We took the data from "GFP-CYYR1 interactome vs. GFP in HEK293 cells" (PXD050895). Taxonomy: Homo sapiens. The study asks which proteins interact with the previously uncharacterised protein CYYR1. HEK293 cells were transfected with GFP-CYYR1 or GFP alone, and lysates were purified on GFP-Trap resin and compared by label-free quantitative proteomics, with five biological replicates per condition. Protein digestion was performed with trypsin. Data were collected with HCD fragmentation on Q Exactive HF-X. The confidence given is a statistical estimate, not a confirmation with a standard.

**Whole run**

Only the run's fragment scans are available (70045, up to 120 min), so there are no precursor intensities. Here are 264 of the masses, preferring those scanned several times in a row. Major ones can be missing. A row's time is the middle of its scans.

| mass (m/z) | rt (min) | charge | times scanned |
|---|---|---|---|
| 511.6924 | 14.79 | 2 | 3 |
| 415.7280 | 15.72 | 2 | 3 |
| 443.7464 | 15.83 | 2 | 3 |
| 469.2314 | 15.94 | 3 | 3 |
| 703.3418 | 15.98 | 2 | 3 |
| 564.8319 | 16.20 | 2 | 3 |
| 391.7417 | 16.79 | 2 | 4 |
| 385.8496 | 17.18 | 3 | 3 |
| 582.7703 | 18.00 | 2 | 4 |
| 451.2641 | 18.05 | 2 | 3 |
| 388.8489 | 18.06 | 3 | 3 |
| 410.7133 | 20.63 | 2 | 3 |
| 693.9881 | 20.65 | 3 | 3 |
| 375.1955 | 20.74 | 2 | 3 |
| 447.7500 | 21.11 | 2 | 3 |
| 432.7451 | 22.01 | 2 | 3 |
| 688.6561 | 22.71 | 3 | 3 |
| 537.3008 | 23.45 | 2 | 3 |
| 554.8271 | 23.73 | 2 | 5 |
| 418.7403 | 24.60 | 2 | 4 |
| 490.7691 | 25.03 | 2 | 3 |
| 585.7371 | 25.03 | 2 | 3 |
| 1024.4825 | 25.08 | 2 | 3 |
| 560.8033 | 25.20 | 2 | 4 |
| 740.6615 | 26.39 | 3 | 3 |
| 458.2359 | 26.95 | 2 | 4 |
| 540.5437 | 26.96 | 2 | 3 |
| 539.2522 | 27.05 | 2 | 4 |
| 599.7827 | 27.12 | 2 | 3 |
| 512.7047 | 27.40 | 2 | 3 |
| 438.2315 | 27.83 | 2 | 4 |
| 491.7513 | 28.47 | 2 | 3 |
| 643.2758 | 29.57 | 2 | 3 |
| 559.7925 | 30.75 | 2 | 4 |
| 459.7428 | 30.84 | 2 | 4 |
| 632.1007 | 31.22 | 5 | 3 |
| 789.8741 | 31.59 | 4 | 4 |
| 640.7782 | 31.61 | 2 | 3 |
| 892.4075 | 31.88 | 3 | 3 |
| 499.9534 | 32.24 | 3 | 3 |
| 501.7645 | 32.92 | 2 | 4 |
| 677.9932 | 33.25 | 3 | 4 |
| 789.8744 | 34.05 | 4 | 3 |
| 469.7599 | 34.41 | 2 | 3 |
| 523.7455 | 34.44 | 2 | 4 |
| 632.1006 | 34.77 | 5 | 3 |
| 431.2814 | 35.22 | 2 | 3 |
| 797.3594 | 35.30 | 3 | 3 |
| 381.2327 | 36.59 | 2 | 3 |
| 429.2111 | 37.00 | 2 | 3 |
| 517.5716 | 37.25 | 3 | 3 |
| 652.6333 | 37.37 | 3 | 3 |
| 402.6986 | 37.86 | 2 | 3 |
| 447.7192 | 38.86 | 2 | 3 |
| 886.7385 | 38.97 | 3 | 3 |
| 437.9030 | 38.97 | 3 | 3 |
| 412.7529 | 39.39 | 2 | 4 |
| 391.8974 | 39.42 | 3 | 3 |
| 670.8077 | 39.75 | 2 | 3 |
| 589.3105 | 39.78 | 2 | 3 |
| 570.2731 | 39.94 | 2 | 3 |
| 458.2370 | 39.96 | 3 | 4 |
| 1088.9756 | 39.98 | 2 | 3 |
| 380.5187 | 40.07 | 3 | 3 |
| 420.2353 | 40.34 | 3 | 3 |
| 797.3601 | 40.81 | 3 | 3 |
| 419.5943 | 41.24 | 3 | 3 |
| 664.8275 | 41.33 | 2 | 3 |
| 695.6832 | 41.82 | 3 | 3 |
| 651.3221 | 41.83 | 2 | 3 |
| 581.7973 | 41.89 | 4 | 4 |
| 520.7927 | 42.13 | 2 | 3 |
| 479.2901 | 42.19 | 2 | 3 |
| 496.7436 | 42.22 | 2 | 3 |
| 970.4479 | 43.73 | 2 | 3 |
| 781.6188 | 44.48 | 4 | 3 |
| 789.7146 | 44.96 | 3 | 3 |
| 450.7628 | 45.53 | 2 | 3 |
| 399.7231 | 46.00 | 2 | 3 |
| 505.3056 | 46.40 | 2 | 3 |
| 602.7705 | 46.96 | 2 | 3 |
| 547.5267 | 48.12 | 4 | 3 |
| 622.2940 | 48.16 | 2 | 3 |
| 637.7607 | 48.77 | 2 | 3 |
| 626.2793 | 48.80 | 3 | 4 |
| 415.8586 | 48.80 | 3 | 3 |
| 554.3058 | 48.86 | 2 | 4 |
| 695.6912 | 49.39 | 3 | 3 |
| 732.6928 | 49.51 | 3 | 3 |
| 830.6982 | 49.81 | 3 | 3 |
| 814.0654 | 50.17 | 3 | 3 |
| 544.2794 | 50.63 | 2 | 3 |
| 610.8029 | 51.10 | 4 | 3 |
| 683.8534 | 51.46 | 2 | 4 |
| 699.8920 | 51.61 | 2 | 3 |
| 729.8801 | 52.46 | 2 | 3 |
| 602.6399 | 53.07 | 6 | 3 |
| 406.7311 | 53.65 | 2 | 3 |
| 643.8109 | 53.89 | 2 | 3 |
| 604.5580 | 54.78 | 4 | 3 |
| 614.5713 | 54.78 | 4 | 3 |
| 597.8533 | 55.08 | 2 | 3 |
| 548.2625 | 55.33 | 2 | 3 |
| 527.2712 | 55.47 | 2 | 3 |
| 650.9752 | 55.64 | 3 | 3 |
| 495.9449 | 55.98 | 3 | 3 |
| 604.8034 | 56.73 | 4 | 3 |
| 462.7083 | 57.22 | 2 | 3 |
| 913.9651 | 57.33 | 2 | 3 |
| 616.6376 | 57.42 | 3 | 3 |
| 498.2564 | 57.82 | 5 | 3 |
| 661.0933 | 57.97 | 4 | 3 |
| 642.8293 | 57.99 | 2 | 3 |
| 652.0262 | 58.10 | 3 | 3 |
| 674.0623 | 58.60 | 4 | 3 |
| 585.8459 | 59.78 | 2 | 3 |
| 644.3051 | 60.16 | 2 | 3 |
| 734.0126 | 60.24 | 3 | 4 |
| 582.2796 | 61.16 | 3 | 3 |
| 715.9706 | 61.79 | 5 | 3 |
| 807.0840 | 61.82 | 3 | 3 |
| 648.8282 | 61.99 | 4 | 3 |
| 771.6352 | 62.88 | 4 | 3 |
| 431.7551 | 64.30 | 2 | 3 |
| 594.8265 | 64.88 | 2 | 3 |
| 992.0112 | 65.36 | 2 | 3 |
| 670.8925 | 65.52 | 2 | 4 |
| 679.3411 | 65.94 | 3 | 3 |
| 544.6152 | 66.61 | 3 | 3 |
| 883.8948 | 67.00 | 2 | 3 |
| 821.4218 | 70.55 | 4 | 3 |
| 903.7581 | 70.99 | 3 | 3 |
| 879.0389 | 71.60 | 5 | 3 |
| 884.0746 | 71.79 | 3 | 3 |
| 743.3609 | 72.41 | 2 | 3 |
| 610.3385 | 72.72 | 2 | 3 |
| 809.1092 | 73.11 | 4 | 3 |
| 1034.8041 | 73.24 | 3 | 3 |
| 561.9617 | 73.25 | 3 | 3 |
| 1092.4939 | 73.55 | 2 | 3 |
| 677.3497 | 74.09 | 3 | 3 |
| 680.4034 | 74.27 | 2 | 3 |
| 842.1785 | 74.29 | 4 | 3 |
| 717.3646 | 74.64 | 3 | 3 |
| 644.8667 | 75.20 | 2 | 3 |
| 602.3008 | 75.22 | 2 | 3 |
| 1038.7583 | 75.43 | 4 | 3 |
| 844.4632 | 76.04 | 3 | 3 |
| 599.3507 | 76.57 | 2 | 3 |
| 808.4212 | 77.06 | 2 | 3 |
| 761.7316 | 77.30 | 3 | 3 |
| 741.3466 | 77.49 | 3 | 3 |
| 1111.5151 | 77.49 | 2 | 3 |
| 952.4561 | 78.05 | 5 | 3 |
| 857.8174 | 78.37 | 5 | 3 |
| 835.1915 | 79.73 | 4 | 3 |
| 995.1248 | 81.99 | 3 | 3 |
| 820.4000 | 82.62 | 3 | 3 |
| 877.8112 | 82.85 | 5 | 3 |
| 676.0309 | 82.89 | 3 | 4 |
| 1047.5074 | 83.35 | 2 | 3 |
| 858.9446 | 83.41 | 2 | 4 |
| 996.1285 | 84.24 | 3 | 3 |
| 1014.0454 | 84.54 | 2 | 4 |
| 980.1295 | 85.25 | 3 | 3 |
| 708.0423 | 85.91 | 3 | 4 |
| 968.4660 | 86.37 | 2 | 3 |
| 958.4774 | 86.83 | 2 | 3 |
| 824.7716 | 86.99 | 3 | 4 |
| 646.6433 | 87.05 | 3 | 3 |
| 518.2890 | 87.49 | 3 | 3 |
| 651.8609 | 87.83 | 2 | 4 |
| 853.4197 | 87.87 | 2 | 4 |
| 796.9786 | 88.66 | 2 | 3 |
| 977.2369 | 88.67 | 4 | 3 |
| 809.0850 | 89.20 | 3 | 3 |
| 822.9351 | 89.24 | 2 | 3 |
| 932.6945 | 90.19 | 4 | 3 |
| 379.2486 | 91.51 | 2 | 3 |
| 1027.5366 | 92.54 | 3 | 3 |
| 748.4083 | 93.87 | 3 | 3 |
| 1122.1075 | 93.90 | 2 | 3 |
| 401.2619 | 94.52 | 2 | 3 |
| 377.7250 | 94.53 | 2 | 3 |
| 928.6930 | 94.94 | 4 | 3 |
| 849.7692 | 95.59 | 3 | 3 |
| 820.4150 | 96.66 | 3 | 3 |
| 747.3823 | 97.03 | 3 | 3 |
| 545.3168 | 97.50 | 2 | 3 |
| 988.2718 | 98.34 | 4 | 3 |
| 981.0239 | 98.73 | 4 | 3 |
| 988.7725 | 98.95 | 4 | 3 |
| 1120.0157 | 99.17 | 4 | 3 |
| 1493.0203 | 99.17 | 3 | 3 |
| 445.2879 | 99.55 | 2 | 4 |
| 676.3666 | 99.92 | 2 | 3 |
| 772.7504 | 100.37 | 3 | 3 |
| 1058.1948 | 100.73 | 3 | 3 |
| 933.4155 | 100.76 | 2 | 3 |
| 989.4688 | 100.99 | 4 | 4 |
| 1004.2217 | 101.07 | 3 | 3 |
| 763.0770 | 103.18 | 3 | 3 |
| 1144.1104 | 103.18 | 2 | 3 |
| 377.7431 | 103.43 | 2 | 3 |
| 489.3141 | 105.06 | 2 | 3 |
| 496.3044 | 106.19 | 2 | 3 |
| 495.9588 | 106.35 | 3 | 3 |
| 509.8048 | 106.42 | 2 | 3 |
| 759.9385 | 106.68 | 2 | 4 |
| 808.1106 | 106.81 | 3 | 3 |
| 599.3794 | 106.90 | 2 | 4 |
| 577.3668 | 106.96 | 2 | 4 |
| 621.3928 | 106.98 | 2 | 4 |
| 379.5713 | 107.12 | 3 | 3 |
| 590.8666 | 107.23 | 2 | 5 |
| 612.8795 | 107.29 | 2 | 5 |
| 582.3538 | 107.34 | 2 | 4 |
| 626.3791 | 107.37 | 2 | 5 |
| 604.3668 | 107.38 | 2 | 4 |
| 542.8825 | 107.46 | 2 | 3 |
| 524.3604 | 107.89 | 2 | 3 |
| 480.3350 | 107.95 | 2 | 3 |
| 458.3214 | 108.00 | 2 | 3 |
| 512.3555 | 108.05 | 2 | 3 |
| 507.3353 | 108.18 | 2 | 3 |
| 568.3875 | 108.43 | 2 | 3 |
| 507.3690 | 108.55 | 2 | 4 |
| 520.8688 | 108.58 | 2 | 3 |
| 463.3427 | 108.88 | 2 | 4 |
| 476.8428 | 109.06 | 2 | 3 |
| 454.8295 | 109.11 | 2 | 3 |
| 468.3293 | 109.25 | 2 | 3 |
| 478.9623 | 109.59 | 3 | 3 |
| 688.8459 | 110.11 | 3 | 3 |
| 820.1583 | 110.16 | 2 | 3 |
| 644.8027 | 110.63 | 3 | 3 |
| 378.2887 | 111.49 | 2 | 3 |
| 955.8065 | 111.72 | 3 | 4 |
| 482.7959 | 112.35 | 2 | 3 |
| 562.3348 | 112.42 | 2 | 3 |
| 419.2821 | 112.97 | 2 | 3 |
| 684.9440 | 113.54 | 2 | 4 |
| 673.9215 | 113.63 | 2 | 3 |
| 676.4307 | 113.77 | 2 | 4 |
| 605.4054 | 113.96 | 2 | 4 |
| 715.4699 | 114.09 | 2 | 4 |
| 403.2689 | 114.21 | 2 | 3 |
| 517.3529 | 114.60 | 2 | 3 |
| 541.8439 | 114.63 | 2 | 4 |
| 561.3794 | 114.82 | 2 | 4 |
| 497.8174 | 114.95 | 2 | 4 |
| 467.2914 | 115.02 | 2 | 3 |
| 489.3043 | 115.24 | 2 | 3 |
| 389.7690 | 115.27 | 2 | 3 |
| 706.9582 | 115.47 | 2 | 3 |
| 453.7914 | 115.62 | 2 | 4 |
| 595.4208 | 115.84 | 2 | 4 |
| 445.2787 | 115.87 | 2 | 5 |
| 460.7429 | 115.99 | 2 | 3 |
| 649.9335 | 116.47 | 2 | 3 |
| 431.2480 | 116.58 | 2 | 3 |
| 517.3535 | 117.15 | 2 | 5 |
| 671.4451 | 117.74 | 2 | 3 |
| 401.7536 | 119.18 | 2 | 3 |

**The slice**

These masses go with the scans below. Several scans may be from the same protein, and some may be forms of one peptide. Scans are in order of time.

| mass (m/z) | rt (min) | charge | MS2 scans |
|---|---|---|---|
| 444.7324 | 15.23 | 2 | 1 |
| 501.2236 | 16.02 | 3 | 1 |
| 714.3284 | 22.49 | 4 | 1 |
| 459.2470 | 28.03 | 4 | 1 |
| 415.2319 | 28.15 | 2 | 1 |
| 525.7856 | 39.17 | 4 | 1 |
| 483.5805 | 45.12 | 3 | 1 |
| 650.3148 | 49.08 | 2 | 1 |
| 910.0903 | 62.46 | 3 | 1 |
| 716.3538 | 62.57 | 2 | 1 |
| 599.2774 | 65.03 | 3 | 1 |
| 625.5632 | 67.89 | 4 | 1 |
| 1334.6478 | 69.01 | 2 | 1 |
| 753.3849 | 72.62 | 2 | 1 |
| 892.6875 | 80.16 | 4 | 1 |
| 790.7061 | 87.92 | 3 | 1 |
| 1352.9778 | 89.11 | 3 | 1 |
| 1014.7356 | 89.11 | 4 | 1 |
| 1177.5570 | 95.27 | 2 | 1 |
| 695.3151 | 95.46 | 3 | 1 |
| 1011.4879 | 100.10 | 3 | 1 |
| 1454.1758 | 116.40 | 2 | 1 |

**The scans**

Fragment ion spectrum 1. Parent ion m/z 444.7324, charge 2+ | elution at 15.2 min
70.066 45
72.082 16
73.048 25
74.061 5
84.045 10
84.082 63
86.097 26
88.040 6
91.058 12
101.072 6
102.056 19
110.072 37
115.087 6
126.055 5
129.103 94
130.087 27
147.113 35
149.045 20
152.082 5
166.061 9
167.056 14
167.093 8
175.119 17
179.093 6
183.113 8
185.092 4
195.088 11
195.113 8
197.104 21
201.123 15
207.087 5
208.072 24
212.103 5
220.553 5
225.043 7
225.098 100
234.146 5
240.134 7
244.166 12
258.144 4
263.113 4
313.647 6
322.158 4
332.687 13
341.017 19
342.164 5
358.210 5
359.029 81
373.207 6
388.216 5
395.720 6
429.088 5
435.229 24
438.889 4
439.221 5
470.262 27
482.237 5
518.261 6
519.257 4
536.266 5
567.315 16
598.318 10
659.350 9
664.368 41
Annotated peaks: 147.113 y1; 373.207 y3; 470.262 y4; 567.315 y5; 664.368 y6; 332.687 y6^2; 225.098 b2; 129.103 y1-H2O; 130.087 y1-NH3; 258.144 y2-H2O; 207.087 b2-H2O; 197.104 a2; 518.261 int(PPPPE); 70.066 imm(P); 84.045 imm(E-H2O); 84.082 imm(K-NH3); 102.056 imm(E); 110.072 imm(H)
Rank 1: SHPPPPEK
Probability correct: 0.99

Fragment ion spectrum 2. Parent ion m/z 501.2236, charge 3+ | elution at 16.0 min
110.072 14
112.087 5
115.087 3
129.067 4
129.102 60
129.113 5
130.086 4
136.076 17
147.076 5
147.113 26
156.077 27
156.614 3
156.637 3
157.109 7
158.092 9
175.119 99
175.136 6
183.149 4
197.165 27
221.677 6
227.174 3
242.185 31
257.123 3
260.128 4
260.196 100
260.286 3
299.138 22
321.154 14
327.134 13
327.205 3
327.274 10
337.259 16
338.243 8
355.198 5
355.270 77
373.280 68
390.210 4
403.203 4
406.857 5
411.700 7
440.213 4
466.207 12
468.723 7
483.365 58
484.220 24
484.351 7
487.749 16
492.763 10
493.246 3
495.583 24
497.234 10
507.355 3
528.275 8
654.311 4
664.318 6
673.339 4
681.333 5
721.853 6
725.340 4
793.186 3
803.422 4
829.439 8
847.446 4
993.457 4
Annotated peaks: 175.119 y1; 403.203 y4; 654.311 y7; 725.340 y8; 411.700 y9^2; 440.213 y10^2; 468.723 y11^2; 993.457 y12; 497.234 y12^2; 157.109 y1-H2O; 158.092 y1-NH3; 147.076 a2; 110.072 imm(H); 112.087 imm(R-NH3); 129.113 imm(R); 136.076 imm(Y)
Rank 1: SSGGGYGGGPAGGHGGNR
Probability correct: 0.90

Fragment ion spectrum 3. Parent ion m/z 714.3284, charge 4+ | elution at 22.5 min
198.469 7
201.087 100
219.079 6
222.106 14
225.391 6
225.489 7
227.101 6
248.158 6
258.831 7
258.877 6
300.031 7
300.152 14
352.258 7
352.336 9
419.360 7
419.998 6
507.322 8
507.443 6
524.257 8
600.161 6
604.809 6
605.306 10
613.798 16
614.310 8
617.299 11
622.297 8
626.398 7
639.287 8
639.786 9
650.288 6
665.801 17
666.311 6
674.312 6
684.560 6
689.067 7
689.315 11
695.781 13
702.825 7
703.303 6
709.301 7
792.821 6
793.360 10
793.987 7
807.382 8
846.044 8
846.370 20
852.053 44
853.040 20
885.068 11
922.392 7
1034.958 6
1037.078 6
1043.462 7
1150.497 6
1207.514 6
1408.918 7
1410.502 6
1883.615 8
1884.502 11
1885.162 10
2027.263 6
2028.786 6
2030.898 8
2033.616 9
Annotated peaks: 248.158 y2; 622.297 y6; 807.382 y8; 922.392 y9; 1150.497 y11; 1207.514 y12; 852.053 y24^3; 639.287 y24^4; 885.068 y25^3; 201.087 b2; 300.152 b3; 1043.462 b20-H2O^2
Rank 1: AEVPEDKPKANSEHNGPMDGQSGTETK via the M+1 peak
Probability correct: 0.65
Alternatives: AEVPEDKPKANSEHN(deam)GPMDGQSGTETK (confidence 0.20)

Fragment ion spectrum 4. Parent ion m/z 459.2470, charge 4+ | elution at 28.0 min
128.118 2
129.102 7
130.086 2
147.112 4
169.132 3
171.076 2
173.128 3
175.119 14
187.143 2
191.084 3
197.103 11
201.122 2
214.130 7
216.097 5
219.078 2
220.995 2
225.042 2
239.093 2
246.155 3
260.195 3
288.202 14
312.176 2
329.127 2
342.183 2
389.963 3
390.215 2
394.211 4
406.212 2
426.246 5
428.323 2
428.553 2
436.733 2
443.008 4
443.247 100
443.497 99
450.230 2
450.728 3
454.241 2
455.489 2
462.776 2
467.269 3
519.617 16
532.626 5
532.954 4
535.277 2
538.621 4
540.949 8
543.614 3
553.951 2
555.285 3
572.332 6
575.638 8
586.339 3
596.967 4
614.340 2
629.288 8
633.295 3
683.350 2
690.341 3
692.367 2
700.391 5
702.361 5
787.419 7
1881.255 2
Annotated peaks: -
Rank 1: unknown

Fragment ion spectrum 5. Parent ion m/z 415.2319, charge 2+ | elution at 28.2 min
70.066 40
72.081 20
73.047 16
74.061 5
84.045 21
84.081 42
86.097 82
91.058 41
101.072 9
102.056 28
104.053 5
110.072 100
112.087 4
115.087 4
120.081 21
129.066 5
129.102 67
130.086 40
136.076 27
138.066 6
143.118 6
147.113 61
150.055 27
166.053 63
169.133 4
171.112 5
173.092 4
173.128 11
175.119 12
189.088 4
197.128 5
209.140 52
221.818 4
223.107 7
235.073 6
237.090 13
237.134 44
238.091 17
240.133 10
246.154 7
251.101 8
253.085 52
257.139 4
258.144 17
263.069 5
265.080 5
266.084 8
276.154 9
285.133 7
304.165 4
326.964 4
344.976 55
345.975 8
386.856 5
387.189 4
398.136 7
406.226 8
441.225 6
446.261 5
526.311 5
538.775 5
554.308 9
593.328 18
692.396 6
Annotated peaks: 147.113 y1; 276.154 y2; 446.261 y4; 593.328 y5; 692.396 y6; 237.134 b2; 441.225 b4; 554.308 b5; 129.102 y1-H2O; 130.086 y1-NH3; 258.144 y2-H2O; 209.140 a2; 526.311 a5; 406.226 prec-H2O^2; 143.118 int(GL-CO); 171.112 int(GL); 304.165 int(VFG); 72.081 imm(V); 84.045 imm(E-H2O); 84.081 imm(K-NH3); 86.097 imm(L/I); 102.056 imm(E); 110.072 imm(H); 120.081 imm(F)
Rank 1: HVFGLEK
Probability correct: 0.99

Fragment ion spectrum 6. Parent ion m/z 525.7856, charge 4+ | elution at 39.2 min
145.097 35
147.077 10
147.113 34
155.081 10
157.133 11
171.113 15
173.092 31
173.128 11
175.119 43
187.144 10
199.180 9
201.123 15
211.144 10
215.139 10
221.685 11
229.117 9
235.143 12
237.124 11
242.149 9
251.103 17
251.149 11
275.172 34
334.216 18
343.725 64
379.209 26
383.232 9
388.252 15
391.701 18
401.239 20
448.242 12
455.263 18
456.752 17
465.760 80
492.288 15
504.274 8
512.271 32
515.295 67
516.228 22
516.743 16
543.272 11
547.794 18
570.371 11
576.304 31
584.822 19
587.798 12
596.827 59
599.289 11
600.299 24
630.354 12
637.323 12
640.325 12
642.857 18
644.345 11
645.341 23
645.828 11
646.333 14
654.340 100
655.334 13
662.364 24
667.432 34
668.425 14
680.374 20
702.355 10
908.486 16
Annotated peaks: 175.119 y1; 343.725 y6^2; 401.239 y7^2; 465.760 y8^2; 515.295 y9^2; 596.827 y10^2; 654.340 y11^2; 242.149 b2; 379.209 b3; 680.374 b6; 908.486 b8; 456.752 y8-H2O^2; 645.341 y11-H2O^2; 645.828 y11-NH3^2; 662.364 b6-H2O; 171.113 int(GI); 173.128 int(LS-CO); 187.144 int(TI-CO); 201.123 int(LS); 215.139 int(TI); 229.117 int(ID); 251.149 int(HL); 646.333 y11-NH3^2 13C
Rank 1: IQHLSTIDYVEDGKGIRR
Probability correct: 0.99

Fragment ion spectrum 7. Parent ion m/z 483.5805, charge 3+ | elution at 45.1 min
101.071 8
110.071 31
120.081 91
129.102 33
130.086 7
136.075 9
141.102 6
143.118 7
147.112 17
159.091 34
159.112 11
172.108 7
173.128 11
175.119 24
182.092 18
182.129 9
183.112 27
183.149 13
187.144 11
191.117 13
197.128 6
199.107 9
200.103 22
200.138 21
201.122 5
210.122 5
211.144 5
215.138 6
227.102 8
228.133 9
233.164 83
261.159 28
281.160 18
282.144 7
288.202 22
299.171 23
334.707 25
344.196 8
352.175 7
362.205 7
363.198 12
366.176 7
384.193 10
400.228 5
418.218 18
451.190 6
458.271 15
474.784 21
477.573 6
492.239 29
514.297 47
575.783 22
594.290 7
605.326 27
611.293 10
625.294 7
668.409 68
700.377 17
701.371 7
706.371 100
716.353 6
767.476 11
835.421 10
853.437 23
Annotated peaks: 175.119 y1; 288.202 y2; 514.297 y4; 700.377 y5; 575.783 y9^2; 384.193 y9^3; 228.133 b2; 299.171 b3; 210.122 b2-H2O; 281.160 b3-H2O; 282.144 b3-NH3; 594.290 b6-H2O; 366.176 b7-H2O^2; 101.071 a1; 200.138 a2; 477.573 prec-H2O^3; 451.190 int(PESH); 110.071 imm(H); 159.091 imm(W)
Rank 1: QVAPESHWPELR
Probability correct: 0.99

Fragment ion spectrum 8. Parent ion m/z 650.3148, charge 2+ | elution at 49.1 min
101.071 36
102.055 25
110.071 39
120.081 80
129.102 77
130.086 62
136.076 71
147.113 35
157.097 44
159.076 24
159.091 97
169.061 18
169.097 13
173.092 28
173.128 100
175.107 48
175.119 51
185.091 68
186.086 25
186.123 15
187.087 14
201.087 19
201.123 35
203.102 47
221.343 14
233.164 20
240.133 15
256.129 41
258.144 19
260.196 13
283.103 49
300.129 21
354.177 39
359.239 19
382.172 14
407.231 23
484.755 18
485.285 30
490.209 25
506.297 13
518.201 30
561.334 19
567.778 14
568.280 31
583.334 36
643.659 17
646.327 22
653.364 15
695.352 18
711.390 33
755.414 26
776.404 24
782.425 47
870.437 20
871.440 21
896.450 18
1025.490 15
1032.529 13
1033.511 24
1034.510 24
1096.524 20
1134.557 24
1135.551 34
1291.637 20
Annotated peaks: 175.119 y1; 359.239 y3; 583.334 y5; 711.390 y6; 782.425 y7; 484.755 y8^2; 169.061 b2; 518.201 b4; 490.209 a4; 101.071 imm(Q); 110.071 imm(H); 136.076 imm(Y); 159.091 imm(W)
Rank 1: (pyro)-QGYWAQSHALR
Probability correct: 0.95
Likely co-fragmented peptide: TTAENEFVM(ox)LK (2+), giving 147.113 y1; 203.102 b2; 260.196 y2; 407.231 y3; 506.297 y4; 653.364 y5; 896.450 y7; 1025.490 y8

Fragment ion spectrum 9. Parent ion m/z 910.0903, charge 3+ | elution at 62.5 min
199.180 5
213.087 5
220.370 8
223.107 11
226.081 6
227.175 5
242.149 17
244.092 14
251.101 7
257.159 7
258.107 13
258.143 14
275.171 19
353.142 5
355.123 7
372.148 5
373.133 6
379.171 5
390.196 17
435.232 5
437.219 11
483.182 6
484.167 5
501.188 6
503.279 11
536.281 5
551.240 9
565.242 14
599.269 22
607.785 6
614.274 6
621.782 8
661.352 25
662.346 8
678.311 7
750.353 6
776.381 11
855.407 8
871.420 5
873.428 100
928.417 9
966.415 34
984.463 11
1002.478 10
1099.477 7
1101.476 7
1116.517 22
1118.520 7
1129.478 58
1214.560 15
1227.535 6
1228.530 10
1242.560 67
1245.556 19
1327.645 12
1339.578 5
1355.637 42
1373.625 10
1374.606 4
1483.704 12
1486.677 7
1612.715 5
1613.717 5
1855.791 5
Annotated peaks: 275.171 y2; 390.196 y3; 503.279 y4; 661.352 y6; 776.381 y7; 873.428 y8; 437.219 y8^2; 1002.478 y9; 1116.517 y10; 1245.556 y11; 1373.625 y12; 1486.677 y13; 251.101 b2; 966.415 b8; 1129.478 b9; 565.242 b9^2; 1242.560 b10; 621.782 b10^2; 1355.637 b11; 1483.704 b12; 928.417 b15^2; 1227.535 b21^2; 257.159 y2-H2O; 258.143 y2-NH3; 855.407 y8-H2O; 984.463 y9-H2O; 1099.477 y10-NH3; 1228.530 y11-NH3; 614.274 y11-H2O^2; 678.311 y12-H2O^2; 223.107 a2; 1101.476 a9; 1214.560 a10; 1327.645 a11; 199.180 int(LL-CO); 213.087 int(PD); 226.081 int(EN-H2O); 227.175 int(LL); 242.149 int(LQ); 244.092 int(EN); 258.107 int(QE); 355.123 int(ENE-H2O); 372.148 int(QEN); 373.133 int(ENE); 599.269 int(PDGTLD)
Rank 1: SYIDRDSEYLLQENEPDGTLDQK
Probability correct: 0.99

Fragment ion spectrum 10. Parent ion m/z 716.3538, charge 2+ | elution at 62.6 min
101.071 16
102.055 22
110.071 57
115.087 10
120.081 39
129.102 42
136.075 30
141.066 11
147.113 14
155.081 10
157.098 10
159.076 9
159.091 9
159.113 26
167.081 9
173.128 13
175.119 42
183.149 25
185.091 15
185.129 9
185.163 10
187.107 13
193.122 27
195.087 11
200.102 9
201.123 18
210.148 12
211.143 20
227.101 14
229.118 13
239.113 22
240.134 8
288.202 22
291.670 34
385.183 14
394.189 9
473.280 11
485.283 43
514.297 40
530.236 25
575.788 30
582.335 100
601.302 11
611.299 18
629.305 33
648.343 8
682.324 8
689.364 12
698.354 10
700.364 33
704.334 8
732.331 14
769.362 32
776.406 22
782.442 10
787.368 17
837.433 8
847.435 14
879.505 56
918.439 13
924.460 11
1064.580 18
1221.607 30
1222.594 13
Relative to scan 7, the neutral mass is about 17.03 Da lighter. The peaks in common include scan 7's y1, y2, y4, y5 and y9^2.
Annotated peaks: 175.119 y1; 288.202 y2; 514.297 y4; 700.364 y5; 837.433 y6; 924.460 y7; 575.788 y9^2; 1221.607 y10; 611.299 y10^2; 732.331 b7; 629.305 b11^2; 704.334 a7; 101.071 imm(Q); 102.055 imm(E); 110.071 imm(H); 159.091 imm(W)
Rank 1: (pyro)-QVAPESHWPELR
Probability correct: 0.99
Likely co-fragmented peptide: HTFSGVASVESSSGEAFHVGKTPIVGQPSIPGGPVR (5+), giving 239.113 b2; 485.283 y5; 530.236 b5; 582.335 y6; 787.368 b8; 879.505 y9; 1064.580 y11

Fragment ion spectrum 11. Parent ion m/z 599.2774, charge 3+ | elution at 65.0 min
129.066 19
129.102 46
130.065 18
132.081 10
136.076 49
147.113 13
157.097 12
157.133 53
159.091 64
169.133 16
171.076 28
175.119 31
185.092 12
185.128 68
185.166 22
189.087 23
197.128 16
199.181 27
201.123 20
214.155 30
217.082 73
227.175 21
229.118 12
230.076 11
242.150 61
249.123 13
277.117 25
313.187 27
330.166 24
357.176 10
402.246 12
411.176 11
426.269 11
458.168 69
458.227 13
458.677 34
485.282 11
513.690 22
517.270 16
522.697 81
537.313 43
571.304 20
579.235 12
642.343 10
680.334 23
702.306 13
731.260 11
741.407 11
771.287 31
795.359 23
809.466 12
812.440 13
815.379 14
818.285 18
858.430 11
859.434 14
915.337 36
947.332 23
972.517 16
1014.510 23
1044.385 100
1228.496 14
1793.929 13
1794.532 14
Annotated peaks: 175.119 y1; 402.246 y3; 517.270 y4; 680.334 y5; 795.359 y6; 411.176 b3; 815.379 b6; 136.076 imm(Y); 159.091 imm(W)
Rank 1: SWHYQLWDYDQVR
Probability correct: 0.99

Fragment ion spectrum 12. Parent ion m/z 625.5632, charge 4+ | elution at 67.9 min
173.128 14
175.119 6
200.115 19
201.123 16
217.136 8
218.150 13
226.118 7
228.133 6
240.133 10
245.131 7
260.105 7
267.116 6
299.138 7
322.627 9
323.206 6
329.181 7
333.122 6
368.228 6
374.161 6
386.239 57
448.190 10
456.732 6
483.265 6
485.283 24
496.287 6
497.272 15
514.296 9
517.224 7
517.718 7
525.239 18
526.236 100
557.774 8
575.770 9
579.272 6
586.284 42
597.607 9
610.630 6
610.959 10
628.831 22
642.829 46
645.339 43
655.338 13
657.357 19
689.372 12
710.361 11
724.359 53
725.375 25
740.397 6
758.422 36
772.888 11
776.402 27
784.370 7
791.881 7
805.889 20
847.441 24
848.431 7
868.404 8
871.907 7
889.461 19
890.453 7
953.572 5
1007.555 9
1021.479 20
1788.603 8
Annotated peaks: 218.150 y2; 386.239 y4; 514.296 y5; 645.339 y6; 758.422 y7; 889.461 y8; 456.732 b9^2; 557.774 b11^2; 586.284 b12^2; 642.829 b13^2; 724.359 b14^2; 805.889 b15^2; 201.123 y2-NH3; 368.228 y4-H2O; 497.272 y5-NH3; 240.133 b2-NH3; 228.133 int(VGA); 260.105 int(GMA)
Rank 1: KQYVGAAHGMAGIYYMLMQPAAK
Probability correct: 0.99

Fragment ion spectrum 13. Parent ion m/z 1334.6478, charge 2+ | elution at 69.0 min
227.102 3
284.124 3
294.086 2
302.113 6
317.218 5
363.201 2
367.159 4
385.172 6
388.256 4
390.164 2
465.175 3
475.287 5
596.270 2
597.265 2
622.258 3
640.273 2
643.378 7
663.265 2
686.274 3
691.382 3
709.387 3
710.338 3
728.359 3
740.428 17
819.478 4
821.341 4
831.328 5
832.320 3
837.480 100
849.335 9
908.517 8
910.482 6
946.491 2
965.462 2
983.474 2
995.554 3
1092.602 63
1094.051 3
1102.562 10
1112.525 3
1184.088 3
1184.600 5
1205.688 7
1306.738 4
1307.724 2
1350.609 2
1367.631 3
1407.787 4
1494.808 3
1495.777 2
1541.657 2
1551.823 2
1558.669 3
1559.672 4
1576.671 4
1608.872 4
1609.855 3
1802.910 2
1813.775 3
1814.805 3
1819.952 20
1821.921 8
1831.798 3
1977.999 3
Annotated peaks: 317.218 y3; 388.256 y4; 475.287 y5; 643.378 y7; 740.428 y8; 837.480 y9; 908.517 y10; 995.554 y11; 1092.602 y12; 1205.688 y13; 1306.738 y14; 1407.787 y15; 1494.808 y16; 1551.823 y17; 1608.872 y18; 1819.952 y20; 910.482 y20^2; 1977.999 y22; 1102.562 y24^2; 1184.088 y25^2; 302.113 b2; 465.175 b3; 849.335 b7; 1576.671 b15; 1831.798 b18; 819.478 y9-H2O; 1802.910 y20-NH3; 1094.051 y24-NH3^2; 831.328 b7-H2O; 1558.669 b15-H2O; 1559.672 b15-NH3; 1813.775 b18-H2O; 1814.805 b18-NH3; 821.341 a7; 227.102 int(PE); 284.124 int(PEG); 363.201 int(APPP); 385.172 int(PEGT); 390.164 int(YPE); 596.270 int(PEGTPN)
Rank 1: WDYPEGTPNGGSTTLPSAPPPASAGLK
Probability correct: 0.99

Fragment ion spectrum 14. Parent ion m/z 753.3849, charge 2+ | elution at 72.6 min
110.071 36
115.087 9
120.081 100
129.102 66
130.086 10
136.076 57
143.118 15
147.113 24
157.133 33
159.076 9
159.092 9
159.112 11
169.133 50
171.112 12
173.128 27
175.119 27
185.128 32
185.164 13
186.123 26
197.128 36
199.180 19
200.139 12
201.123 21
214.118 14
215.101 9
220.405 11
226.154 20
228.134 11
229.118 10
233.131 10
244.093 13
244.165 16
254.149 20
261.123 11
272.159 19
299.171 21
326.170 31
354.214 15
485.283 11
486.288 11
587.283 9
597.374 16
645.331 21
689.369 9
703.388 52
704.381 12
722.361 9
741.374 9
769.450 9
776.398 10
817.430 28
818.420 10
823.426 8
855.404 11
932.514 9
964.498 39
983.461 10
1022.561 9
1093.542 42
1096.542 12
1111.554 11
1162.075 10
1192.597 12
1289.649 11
Annotated peaks: 175.119 y1; 703.388 y6; 817.430 y7; 964.498 y8; 1093.542 y9; 1192.597 y10; 1289.649 y11; 645.331 y11^2; 326.170 int(PVE); 587.283 int(PVEFN); 120.081 imm(F)
Rank 1: ICPVEFNPNFVAR
Probability correct: 0.99

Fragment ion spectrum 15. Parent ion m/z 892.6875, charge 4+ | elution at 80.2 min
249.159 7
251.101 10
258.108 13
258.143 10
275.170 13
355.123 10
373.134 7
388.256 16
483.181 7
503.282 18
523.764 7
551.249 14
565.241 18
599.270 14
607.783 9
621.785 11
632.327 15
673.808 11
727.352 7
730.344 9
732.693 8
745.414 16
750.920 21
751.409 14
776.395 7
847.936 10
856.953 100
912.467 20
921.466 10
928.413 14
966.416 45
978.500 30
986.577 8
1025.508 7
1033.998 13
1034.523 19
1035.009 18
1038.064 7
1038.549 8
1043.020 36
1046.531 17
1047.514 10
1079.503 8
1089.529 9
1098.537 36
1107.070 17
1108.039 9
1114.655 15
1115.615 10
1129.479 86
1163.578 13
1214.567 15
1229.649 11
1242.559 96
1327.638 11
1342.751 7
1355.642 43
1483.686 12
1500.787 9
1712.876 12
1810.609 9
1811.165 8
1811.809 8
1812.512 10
Compared with scan 9, the neutral mass is about 839.47 Da heavier. The peaks in common include scan 9's b9, b9^2, b10, b10^2, b11, b12, b15^2 and y2. Moved by the same mass, divided by the ion's charge: that scan's y3 to 1229.649 (y10 here), y4 to 1342.751 (y11 here), y8 to 1712.876 (y15 here), y8^2 to 856.953 (y15^2 here).
Annotated peaks: 275.170 y2; 388.256 y3; 503.282 y4; 632.327 y5; 745.414 y6; 986.577 y8; 1114.655 y9; 1229.649 y10; 1342.751 y11; 750.920 y13^2; 1712.876 y15; 856.953 y15^2; 921.466 y16^2; 978.500 y17^2; 1043.020 y18^2; 1107.070 y19^2; 1163.578 y20^2; 251.101 b2; 966.416 b8; 1129.479 b9; 565.241 b9^2; 1242.559 b10; 621.785 b10^2; 1355.642 b11; 1483.686 b12; 928.413 b15^2; 1098.537 b28^3; 258.143 y2-NH3; 847.936 y15-H2O^2; 912.467 y16-H2O^2; 1033.998 y18-H2O^2; 1034.523 y18-NH3^2; 1214.567 a10; 258.108 int(QE); 355.123 int(ENE-H2O); 373.134 int(ENE)
Rank 1: SYIDRDSEYLLQENEPDGTLDQKLLEDLQK
Probability correct: 0.99

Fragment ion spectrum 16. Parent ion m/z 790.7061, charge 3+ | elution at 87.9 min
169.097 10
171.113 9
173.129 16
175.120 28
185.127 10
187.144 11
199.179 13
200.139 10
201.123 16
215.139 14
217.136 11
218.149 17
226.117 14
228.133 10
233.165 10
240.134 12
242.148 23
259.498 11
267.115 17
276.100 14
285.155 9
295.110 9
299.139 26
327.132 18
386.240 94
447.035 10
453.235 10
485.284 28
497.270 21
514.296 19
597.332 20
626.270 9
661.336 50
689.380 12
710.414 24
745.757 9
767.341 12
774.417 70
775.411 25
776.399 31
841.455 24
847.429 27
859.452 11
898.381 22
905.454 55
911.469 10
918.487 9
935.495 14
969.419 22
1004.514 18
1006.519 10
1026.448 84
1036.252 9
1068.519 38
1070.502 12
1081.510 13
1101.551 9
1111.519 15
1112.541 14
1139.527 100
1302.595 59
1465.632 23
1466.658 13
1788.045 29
Against scan 12, this peptide measures about 129.13 Da lighter. The peaks in common include that scan's y2, y4 and y5.
Annotated peaks: 218.149 y2; 386.240 y4; 514.296 y5; 661.336 y6; 774.417 y7; 905.454 y8; 453.235 y8^2; 1068.519 y9; 767.341 b8; 898.381 b9; 969.419 b10; 1026.448 b11; 1139.527 b12; 1302.595 b13; 1465.632 b14; 200.139 y2-H2O; 201.123 y2-NH3; 497.270 y5-NH3; 597.332 y6-CH4SO; 710.414 y7-CH4SO; 841.455 y8-CH4SO; 1004.514 y9-CH4SO; 169.097 int(PA); 171.113 int(GI); 226.117 int(QP); 228.133 int(VGA); 240.134 int(PAA); 242.148 int(AGI); 267.115 int(YM-CO); 276.100 int(M(ox)Q); 295.110 int(YM); 299.139 int(YY-CO); 327.132 int(YY)
Rank 1: (pyro)-QYVGAAHGMAGIYYMLM(ox)QPAAK
Probability correct: 0.99

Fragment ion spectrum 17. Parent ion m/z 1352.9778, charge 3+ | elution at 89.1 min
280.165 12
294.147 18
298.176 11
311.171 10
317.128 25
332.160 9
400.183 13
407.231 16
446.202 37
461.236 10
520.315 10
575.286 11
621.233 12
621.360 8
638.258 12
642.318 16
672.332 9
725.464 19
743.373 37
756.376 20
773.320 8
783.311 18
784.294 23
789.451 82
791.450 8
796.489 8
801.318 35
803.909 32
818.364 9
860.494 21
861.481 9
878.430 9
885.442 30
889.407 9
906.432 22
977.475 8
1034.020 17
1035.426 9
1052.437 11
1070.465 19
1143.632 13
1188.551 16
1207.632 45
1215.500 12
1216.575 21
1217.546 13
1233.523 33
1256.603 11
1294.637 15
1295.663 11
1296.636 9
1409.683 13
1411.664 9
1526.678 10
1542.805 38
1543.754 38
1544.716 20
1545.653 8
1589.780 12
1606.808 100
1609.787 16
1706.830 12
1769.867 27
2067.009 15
Annotated peaks: 294.147 y2; 407.231 y3; 520.315 y4; 621.360 y5; 789.451 y7; 860.494 y8; 1207.632 y11; 1606.808 y15; 803.909 y15^2; 1769.867 y16; 885.442 y16^2; 2067.009 y19; 1034.020 y19^2; 1256.603 y23^2; 317.128 b3; 638.258 b6; 801.318 b7; 1070.465 b10; 1233.523 b11; 796.489 y8-CH4SO; 1143.632 y11-CH4SO; 1542.805 y15-CH4SO; 1589.780 y15-NH3; 621.233 b6-NH3; 783.311 b7-H2O; 784.294 b7-NH3; 1052.437 b10-H2O; 1215.500 b11-H2O; 1526.678 b15-NH3; 280.165 int(PSL-H2O); 298.176 int(PSL); 311.171 int(PAAA); 332.160 int(AYP); 400.183 int(PTNS); 446.202 int(PAYN); 461.236 int(PSLY)
Rank 1: NMAYTGYPTAYPAAAPAYNPSLYPTNSPSYAPATLLM(ox)K via the M+2 peak
Probability correct: 0.80
Alternatives: NMAYTGYPTAYPAAAPAYN(deam)PSLYPTNSPSYAPATLLM(ox)K via the M+1 peak (confidence 0.05)

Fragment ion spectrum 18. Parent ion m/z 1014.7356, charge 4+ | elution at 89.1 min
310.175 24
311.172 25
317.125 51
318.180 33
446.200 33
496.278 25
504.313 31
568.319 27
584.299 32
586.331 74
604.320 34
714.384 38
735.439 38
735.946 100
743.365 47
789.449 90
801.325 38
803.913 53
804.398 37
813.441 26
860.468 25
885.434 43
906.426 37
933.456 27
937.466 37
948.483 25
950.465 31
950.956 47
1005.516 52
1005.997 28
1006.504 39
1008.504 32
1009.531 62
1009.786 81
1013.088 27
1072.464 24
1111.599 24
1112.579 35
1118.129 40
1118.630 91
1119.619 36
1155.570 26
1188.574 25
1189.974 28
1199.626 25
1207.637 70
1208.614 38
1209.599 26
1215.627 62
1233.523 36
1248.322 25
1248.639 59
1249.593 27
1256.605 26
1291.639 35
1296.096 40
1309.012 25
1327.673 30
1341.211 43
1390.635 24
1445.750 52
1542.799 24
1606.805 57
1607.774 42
Annotated peaks: 789.449 y7; 1207.637 y11; 604.320 y11^2; 1606.805 y15; 803.913 y15^2; 885.434 y16^2; 1256.605 y23^2; 1327.673 y25^2; 317.125 b3; 801.325 b7; 1233.523 b11; 1006.504 y9-NH3; 1445.750 y14-CH4SO; 1542.799 y15-CH4SO; 933.456 y17-NH3^2; 311.172 int(PAAA); 446.200 int(PAYN)
Rank 1: NMAYTGYPTAYPAAAPAYNPSLYPTNSPSYAPATLLM(ox)K via the M+1 peak
Probability correct: 0.55

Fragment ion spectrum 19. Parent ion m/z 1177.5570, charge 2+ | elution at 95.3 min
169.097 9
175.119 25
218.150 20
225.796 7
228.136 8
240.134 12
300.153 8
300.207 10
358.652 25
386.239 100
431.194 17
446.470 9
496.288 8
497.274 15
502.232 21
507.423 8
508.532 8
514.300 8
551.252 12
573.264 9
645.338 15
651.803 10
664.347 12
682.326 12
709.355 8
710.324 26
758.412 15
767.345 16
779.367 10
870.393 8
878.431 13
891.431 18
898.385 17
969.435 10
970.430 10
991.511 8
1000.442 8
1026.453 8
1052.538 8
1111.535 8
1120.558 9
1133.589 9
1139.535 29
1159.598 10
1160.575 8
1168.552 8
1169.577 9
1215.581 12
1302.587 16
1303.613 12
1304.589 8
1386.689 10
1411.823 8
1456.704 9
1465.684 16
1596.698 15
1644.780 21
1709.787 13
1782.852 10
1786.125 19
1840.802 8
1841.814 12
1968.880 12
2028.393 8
Relative to scan 16, this peptide measures about 16.00 Da lighter. Recurring here: that scan's b9, b10, b11, b12, b13, y2, y4 and y5. Moved by the same mass: that scan's y6 to 645.338, y7 to 758.412, y9 to 1052.538.
Annotated peaks: 218.150 y2; 386.239 y4; 514.300 y5; 645.338 y6; 758.412 y7; 1052.538 y9; 1215.581 y10; 1456.704 y13; 1644.780 y15; 891.431 y16^2; 431.194 b4; 502.232 b5; 573.264 b6; 710.324 b7; 767.345 b8; 898.385 b9; 969.435 b10; 1026.453 b11; 1139.535 b12; 1302.587 b13; 651.803 b13^2; 1465.684 b14; 1596.698 b15; 1709.787 b16; 1840.802 b17; 1968.880 b18; 497.274 y5-NH3; 682.326 a7; 870.393 a9; 1111.535 a12; 1168.552 prec-H2O^2; 169.097 int(PA); 228.136 int(VGA); 240.134 int(PAA); 970.430 b10 13C; 1841.814 b17 13C
Rank 1: (pyro)-QYVGAAHGMAGIYYMLMQPAAK
Probability correct: 0.99

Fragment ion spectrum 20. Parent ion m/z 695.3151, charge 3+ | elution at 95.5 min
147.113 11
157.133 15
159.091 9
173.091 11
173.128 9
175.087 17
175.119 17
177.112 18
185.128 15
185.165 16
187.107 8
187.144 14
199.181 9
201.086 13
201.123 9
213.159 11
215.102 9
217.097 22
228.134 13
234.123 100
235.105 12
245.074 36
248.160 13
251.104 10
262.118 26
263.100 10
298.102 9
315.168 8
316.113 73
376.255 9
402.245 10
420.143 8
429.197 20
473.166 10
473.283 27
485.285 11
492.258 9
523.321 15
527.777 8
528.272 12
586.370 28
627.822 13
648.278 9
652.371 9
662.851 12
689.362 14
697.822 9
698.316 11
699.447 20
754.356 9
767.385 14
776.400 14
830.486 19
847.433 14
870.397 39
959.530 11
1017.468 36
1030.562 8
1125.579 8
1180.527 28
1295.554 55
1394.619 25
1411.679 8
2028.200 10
Annotated peaks: 147.113 y1; 248.160 y2; 376.255 y3; 523.321 y4; 652.371 y5; 767.385 y6; 870.397 y7; 1017.468 y8; 1180.527 y9; 1295.554 y10; 648.278 y10^2; 1394.619 y11; 697.822 y11^2; 754.356 y12^2; 262.118 b2; 234.123 a2; 298.102 int(DEA-H2O); 316.113 int(DEA); 429.197 int(DEAL)
Rank 1: NFDEALVDYFCDEFKTK
Probability correct: 0.99
Likely co-fragmented peptide: GVNADKVGIEAAEMLLANLR (3+), giving 175.119 y1; 402.245 y3; 473.283 y4; 699.447 y6; 830.486 y7; 959.530 y8; 1030.562 y9; 1125.579 b12

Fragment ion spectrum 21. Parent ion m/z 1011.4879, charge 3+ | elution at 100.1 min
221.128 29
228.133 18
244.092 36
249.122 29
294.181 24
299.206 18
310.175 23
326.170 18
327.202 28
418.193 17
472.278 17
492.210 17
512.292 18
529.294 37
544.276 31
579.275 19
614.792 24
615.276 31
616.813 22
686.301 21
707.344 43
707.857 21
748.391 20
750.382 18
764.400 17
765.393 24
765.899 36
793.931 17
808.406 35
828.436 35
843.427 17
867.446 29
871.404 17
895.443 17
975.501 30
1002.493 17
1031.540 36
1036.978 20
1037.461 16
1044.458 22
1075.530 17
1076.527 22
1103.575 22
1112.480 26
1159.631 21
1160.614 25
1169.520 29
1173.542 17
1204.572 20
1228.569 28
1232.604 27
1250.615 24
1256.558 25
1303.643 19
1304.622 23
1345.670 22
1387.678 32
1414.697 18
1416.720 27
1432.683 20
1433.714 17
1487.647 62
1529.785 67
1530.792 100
Annotated peaks: 294.181 y2; 544.276 y4; 707.344 y5; 1169.520 y10; 1256.558 y11; 1487.647 y14; 418.193 b4; 828.436 b8; 975.501 b9; 1103.575 b10; 1232.604 b11; 616.813 b11^2; 1250.615 y23-H2O^2; 249.122 b5-H2O^2; 707.857 b13-H2O^2; 764.400 b14-H2O^2; 326.170 int(DPL)
Rank 1: KSSDPLSLFQELSLGSSSGSNGFYSYFK
Probability correct: 0.90

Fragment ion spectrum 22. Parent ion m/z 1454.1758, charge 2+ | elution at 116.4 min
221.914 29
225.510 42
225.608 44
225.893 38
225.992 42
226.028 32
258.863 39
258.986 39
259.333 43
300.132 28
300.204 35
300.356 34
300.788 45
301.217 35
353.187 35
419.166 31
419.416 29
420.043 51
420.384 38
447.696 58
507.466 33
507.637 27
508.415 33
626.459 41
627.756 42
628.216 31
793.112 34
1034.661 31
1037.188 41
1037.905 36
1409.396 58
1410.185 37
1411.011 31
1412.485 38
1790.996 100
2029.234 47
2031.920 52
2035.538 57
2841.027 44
Annotated peaks: -
Rank 1: unassigned

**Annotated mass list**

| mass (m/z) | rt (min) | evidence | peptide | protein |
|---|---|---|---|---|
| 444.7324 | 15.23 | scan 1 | SHPPPPEK | NBDY |
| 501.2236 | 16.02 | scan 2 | SSGGGYGGGPAGGHGGNR | DHX36 |
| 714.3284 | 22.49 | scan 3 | AEVPEDKPKANSEHNGPMDGQSGTETK via the M+1 peak (uncertain) | HSPA4L |
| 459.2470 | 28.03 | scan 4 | not assigned | - |
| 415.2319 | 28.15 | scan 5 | HVFGLEK | ACTMAP |
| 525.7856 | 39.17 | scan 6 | IQHLSTIDYVEDGKGIRR | FRMD8 |
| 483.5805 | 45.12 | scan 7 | QVAPESHWPELR | MVD |
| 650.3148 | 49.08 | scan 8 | (pyro)-QGYWAQSHALR | TBC1D24 |
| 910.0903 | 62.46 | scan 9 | SYIDRDSEYLLQENEPDGTLDQK | DHX36 |
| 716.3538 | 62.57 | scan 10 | (pyro)-QVAPESHWPELR | MVD |
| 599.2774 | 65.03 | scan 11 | SWHYQLWDYDQVR | ACTMAP |
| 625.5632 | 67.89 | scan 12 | KQYVGAAHGMAGIYYMLMQPAAK | LANCL2 |
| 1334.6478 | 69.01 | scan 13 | WDYPEGTPNGGSTTLPSAPPPASAGLK | NBDY |
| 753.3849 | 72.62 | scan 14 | ICPVEFNPNFVAR | TRMT112 |
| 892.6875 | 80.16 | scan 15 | SYIDRDSEYLLQENEPDGTLDQKLLEDLQK | DHX36 |
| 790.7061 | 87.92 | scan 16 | (pyro)-QYVGAAHGMAGIYYMLM(ox)QPAAK | LANCL2 |
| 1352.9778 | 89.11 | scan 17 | NMAYTGYPTAYPAAAPAYNPSLYPTNSPSYAPATLLM(ox)K via the M+2 peak (uncertain) | FAM168A (or a close relative) |
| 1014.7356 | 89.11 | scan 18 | NMAYTGYPTAYPAAAPAYNPSLYPTNSPSYAPATLLM(ox)K via the M+1 peak (uncertain) | FAM168A (or a close relative), if the peptide is right |
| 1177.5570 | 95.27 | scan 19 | (pyro)-QYVGAAHGMAGIYYMLMQPAAK | LANCL2 |
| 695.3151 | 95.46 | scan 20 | NFDEALVDYFCDEFKTK | HSPA4L |
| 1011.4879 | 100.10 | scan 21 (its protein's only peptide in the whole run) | KSSDPLSLFQELSLGSSSGSNGFYSYFK | HELZ (rests on one peptide) |
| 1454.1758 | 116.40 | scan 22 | not assigned | - |

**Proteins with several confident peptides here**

- Scans 1 and 13: 2 peptides of Negative regulator of P-body association (NBDY, A0A0U1RRE5). These scans cover residues 34-68 of its 68 residues.
- Scans 2, 9 and 15: 3 peptides of ATP-dependent DNA/RNA helicase DHX36 (DHX36, Q9H2U1). These scans cover residues 17-34 and 161-190 of its 1008 residues.
- Scans 3 and 20: 2 peptides of Heat shock 70 kDa protein 4L (HSPA4L, O95757). These scans cover residues 235-251 and 793-819 of its 839 residues.
- Scans 5 and 11: 2 peptides of Actin maturation protease (ACTMAP, Q5BKX5). These scans cover residues 71-77 and 294-306 of its 351 residues.
- Scans 12, 16 and 19: 2 peptides of LanC-like protein 2 (LANCL2, Q9NS86). These scans cover residues 257-279 of its 450 residues.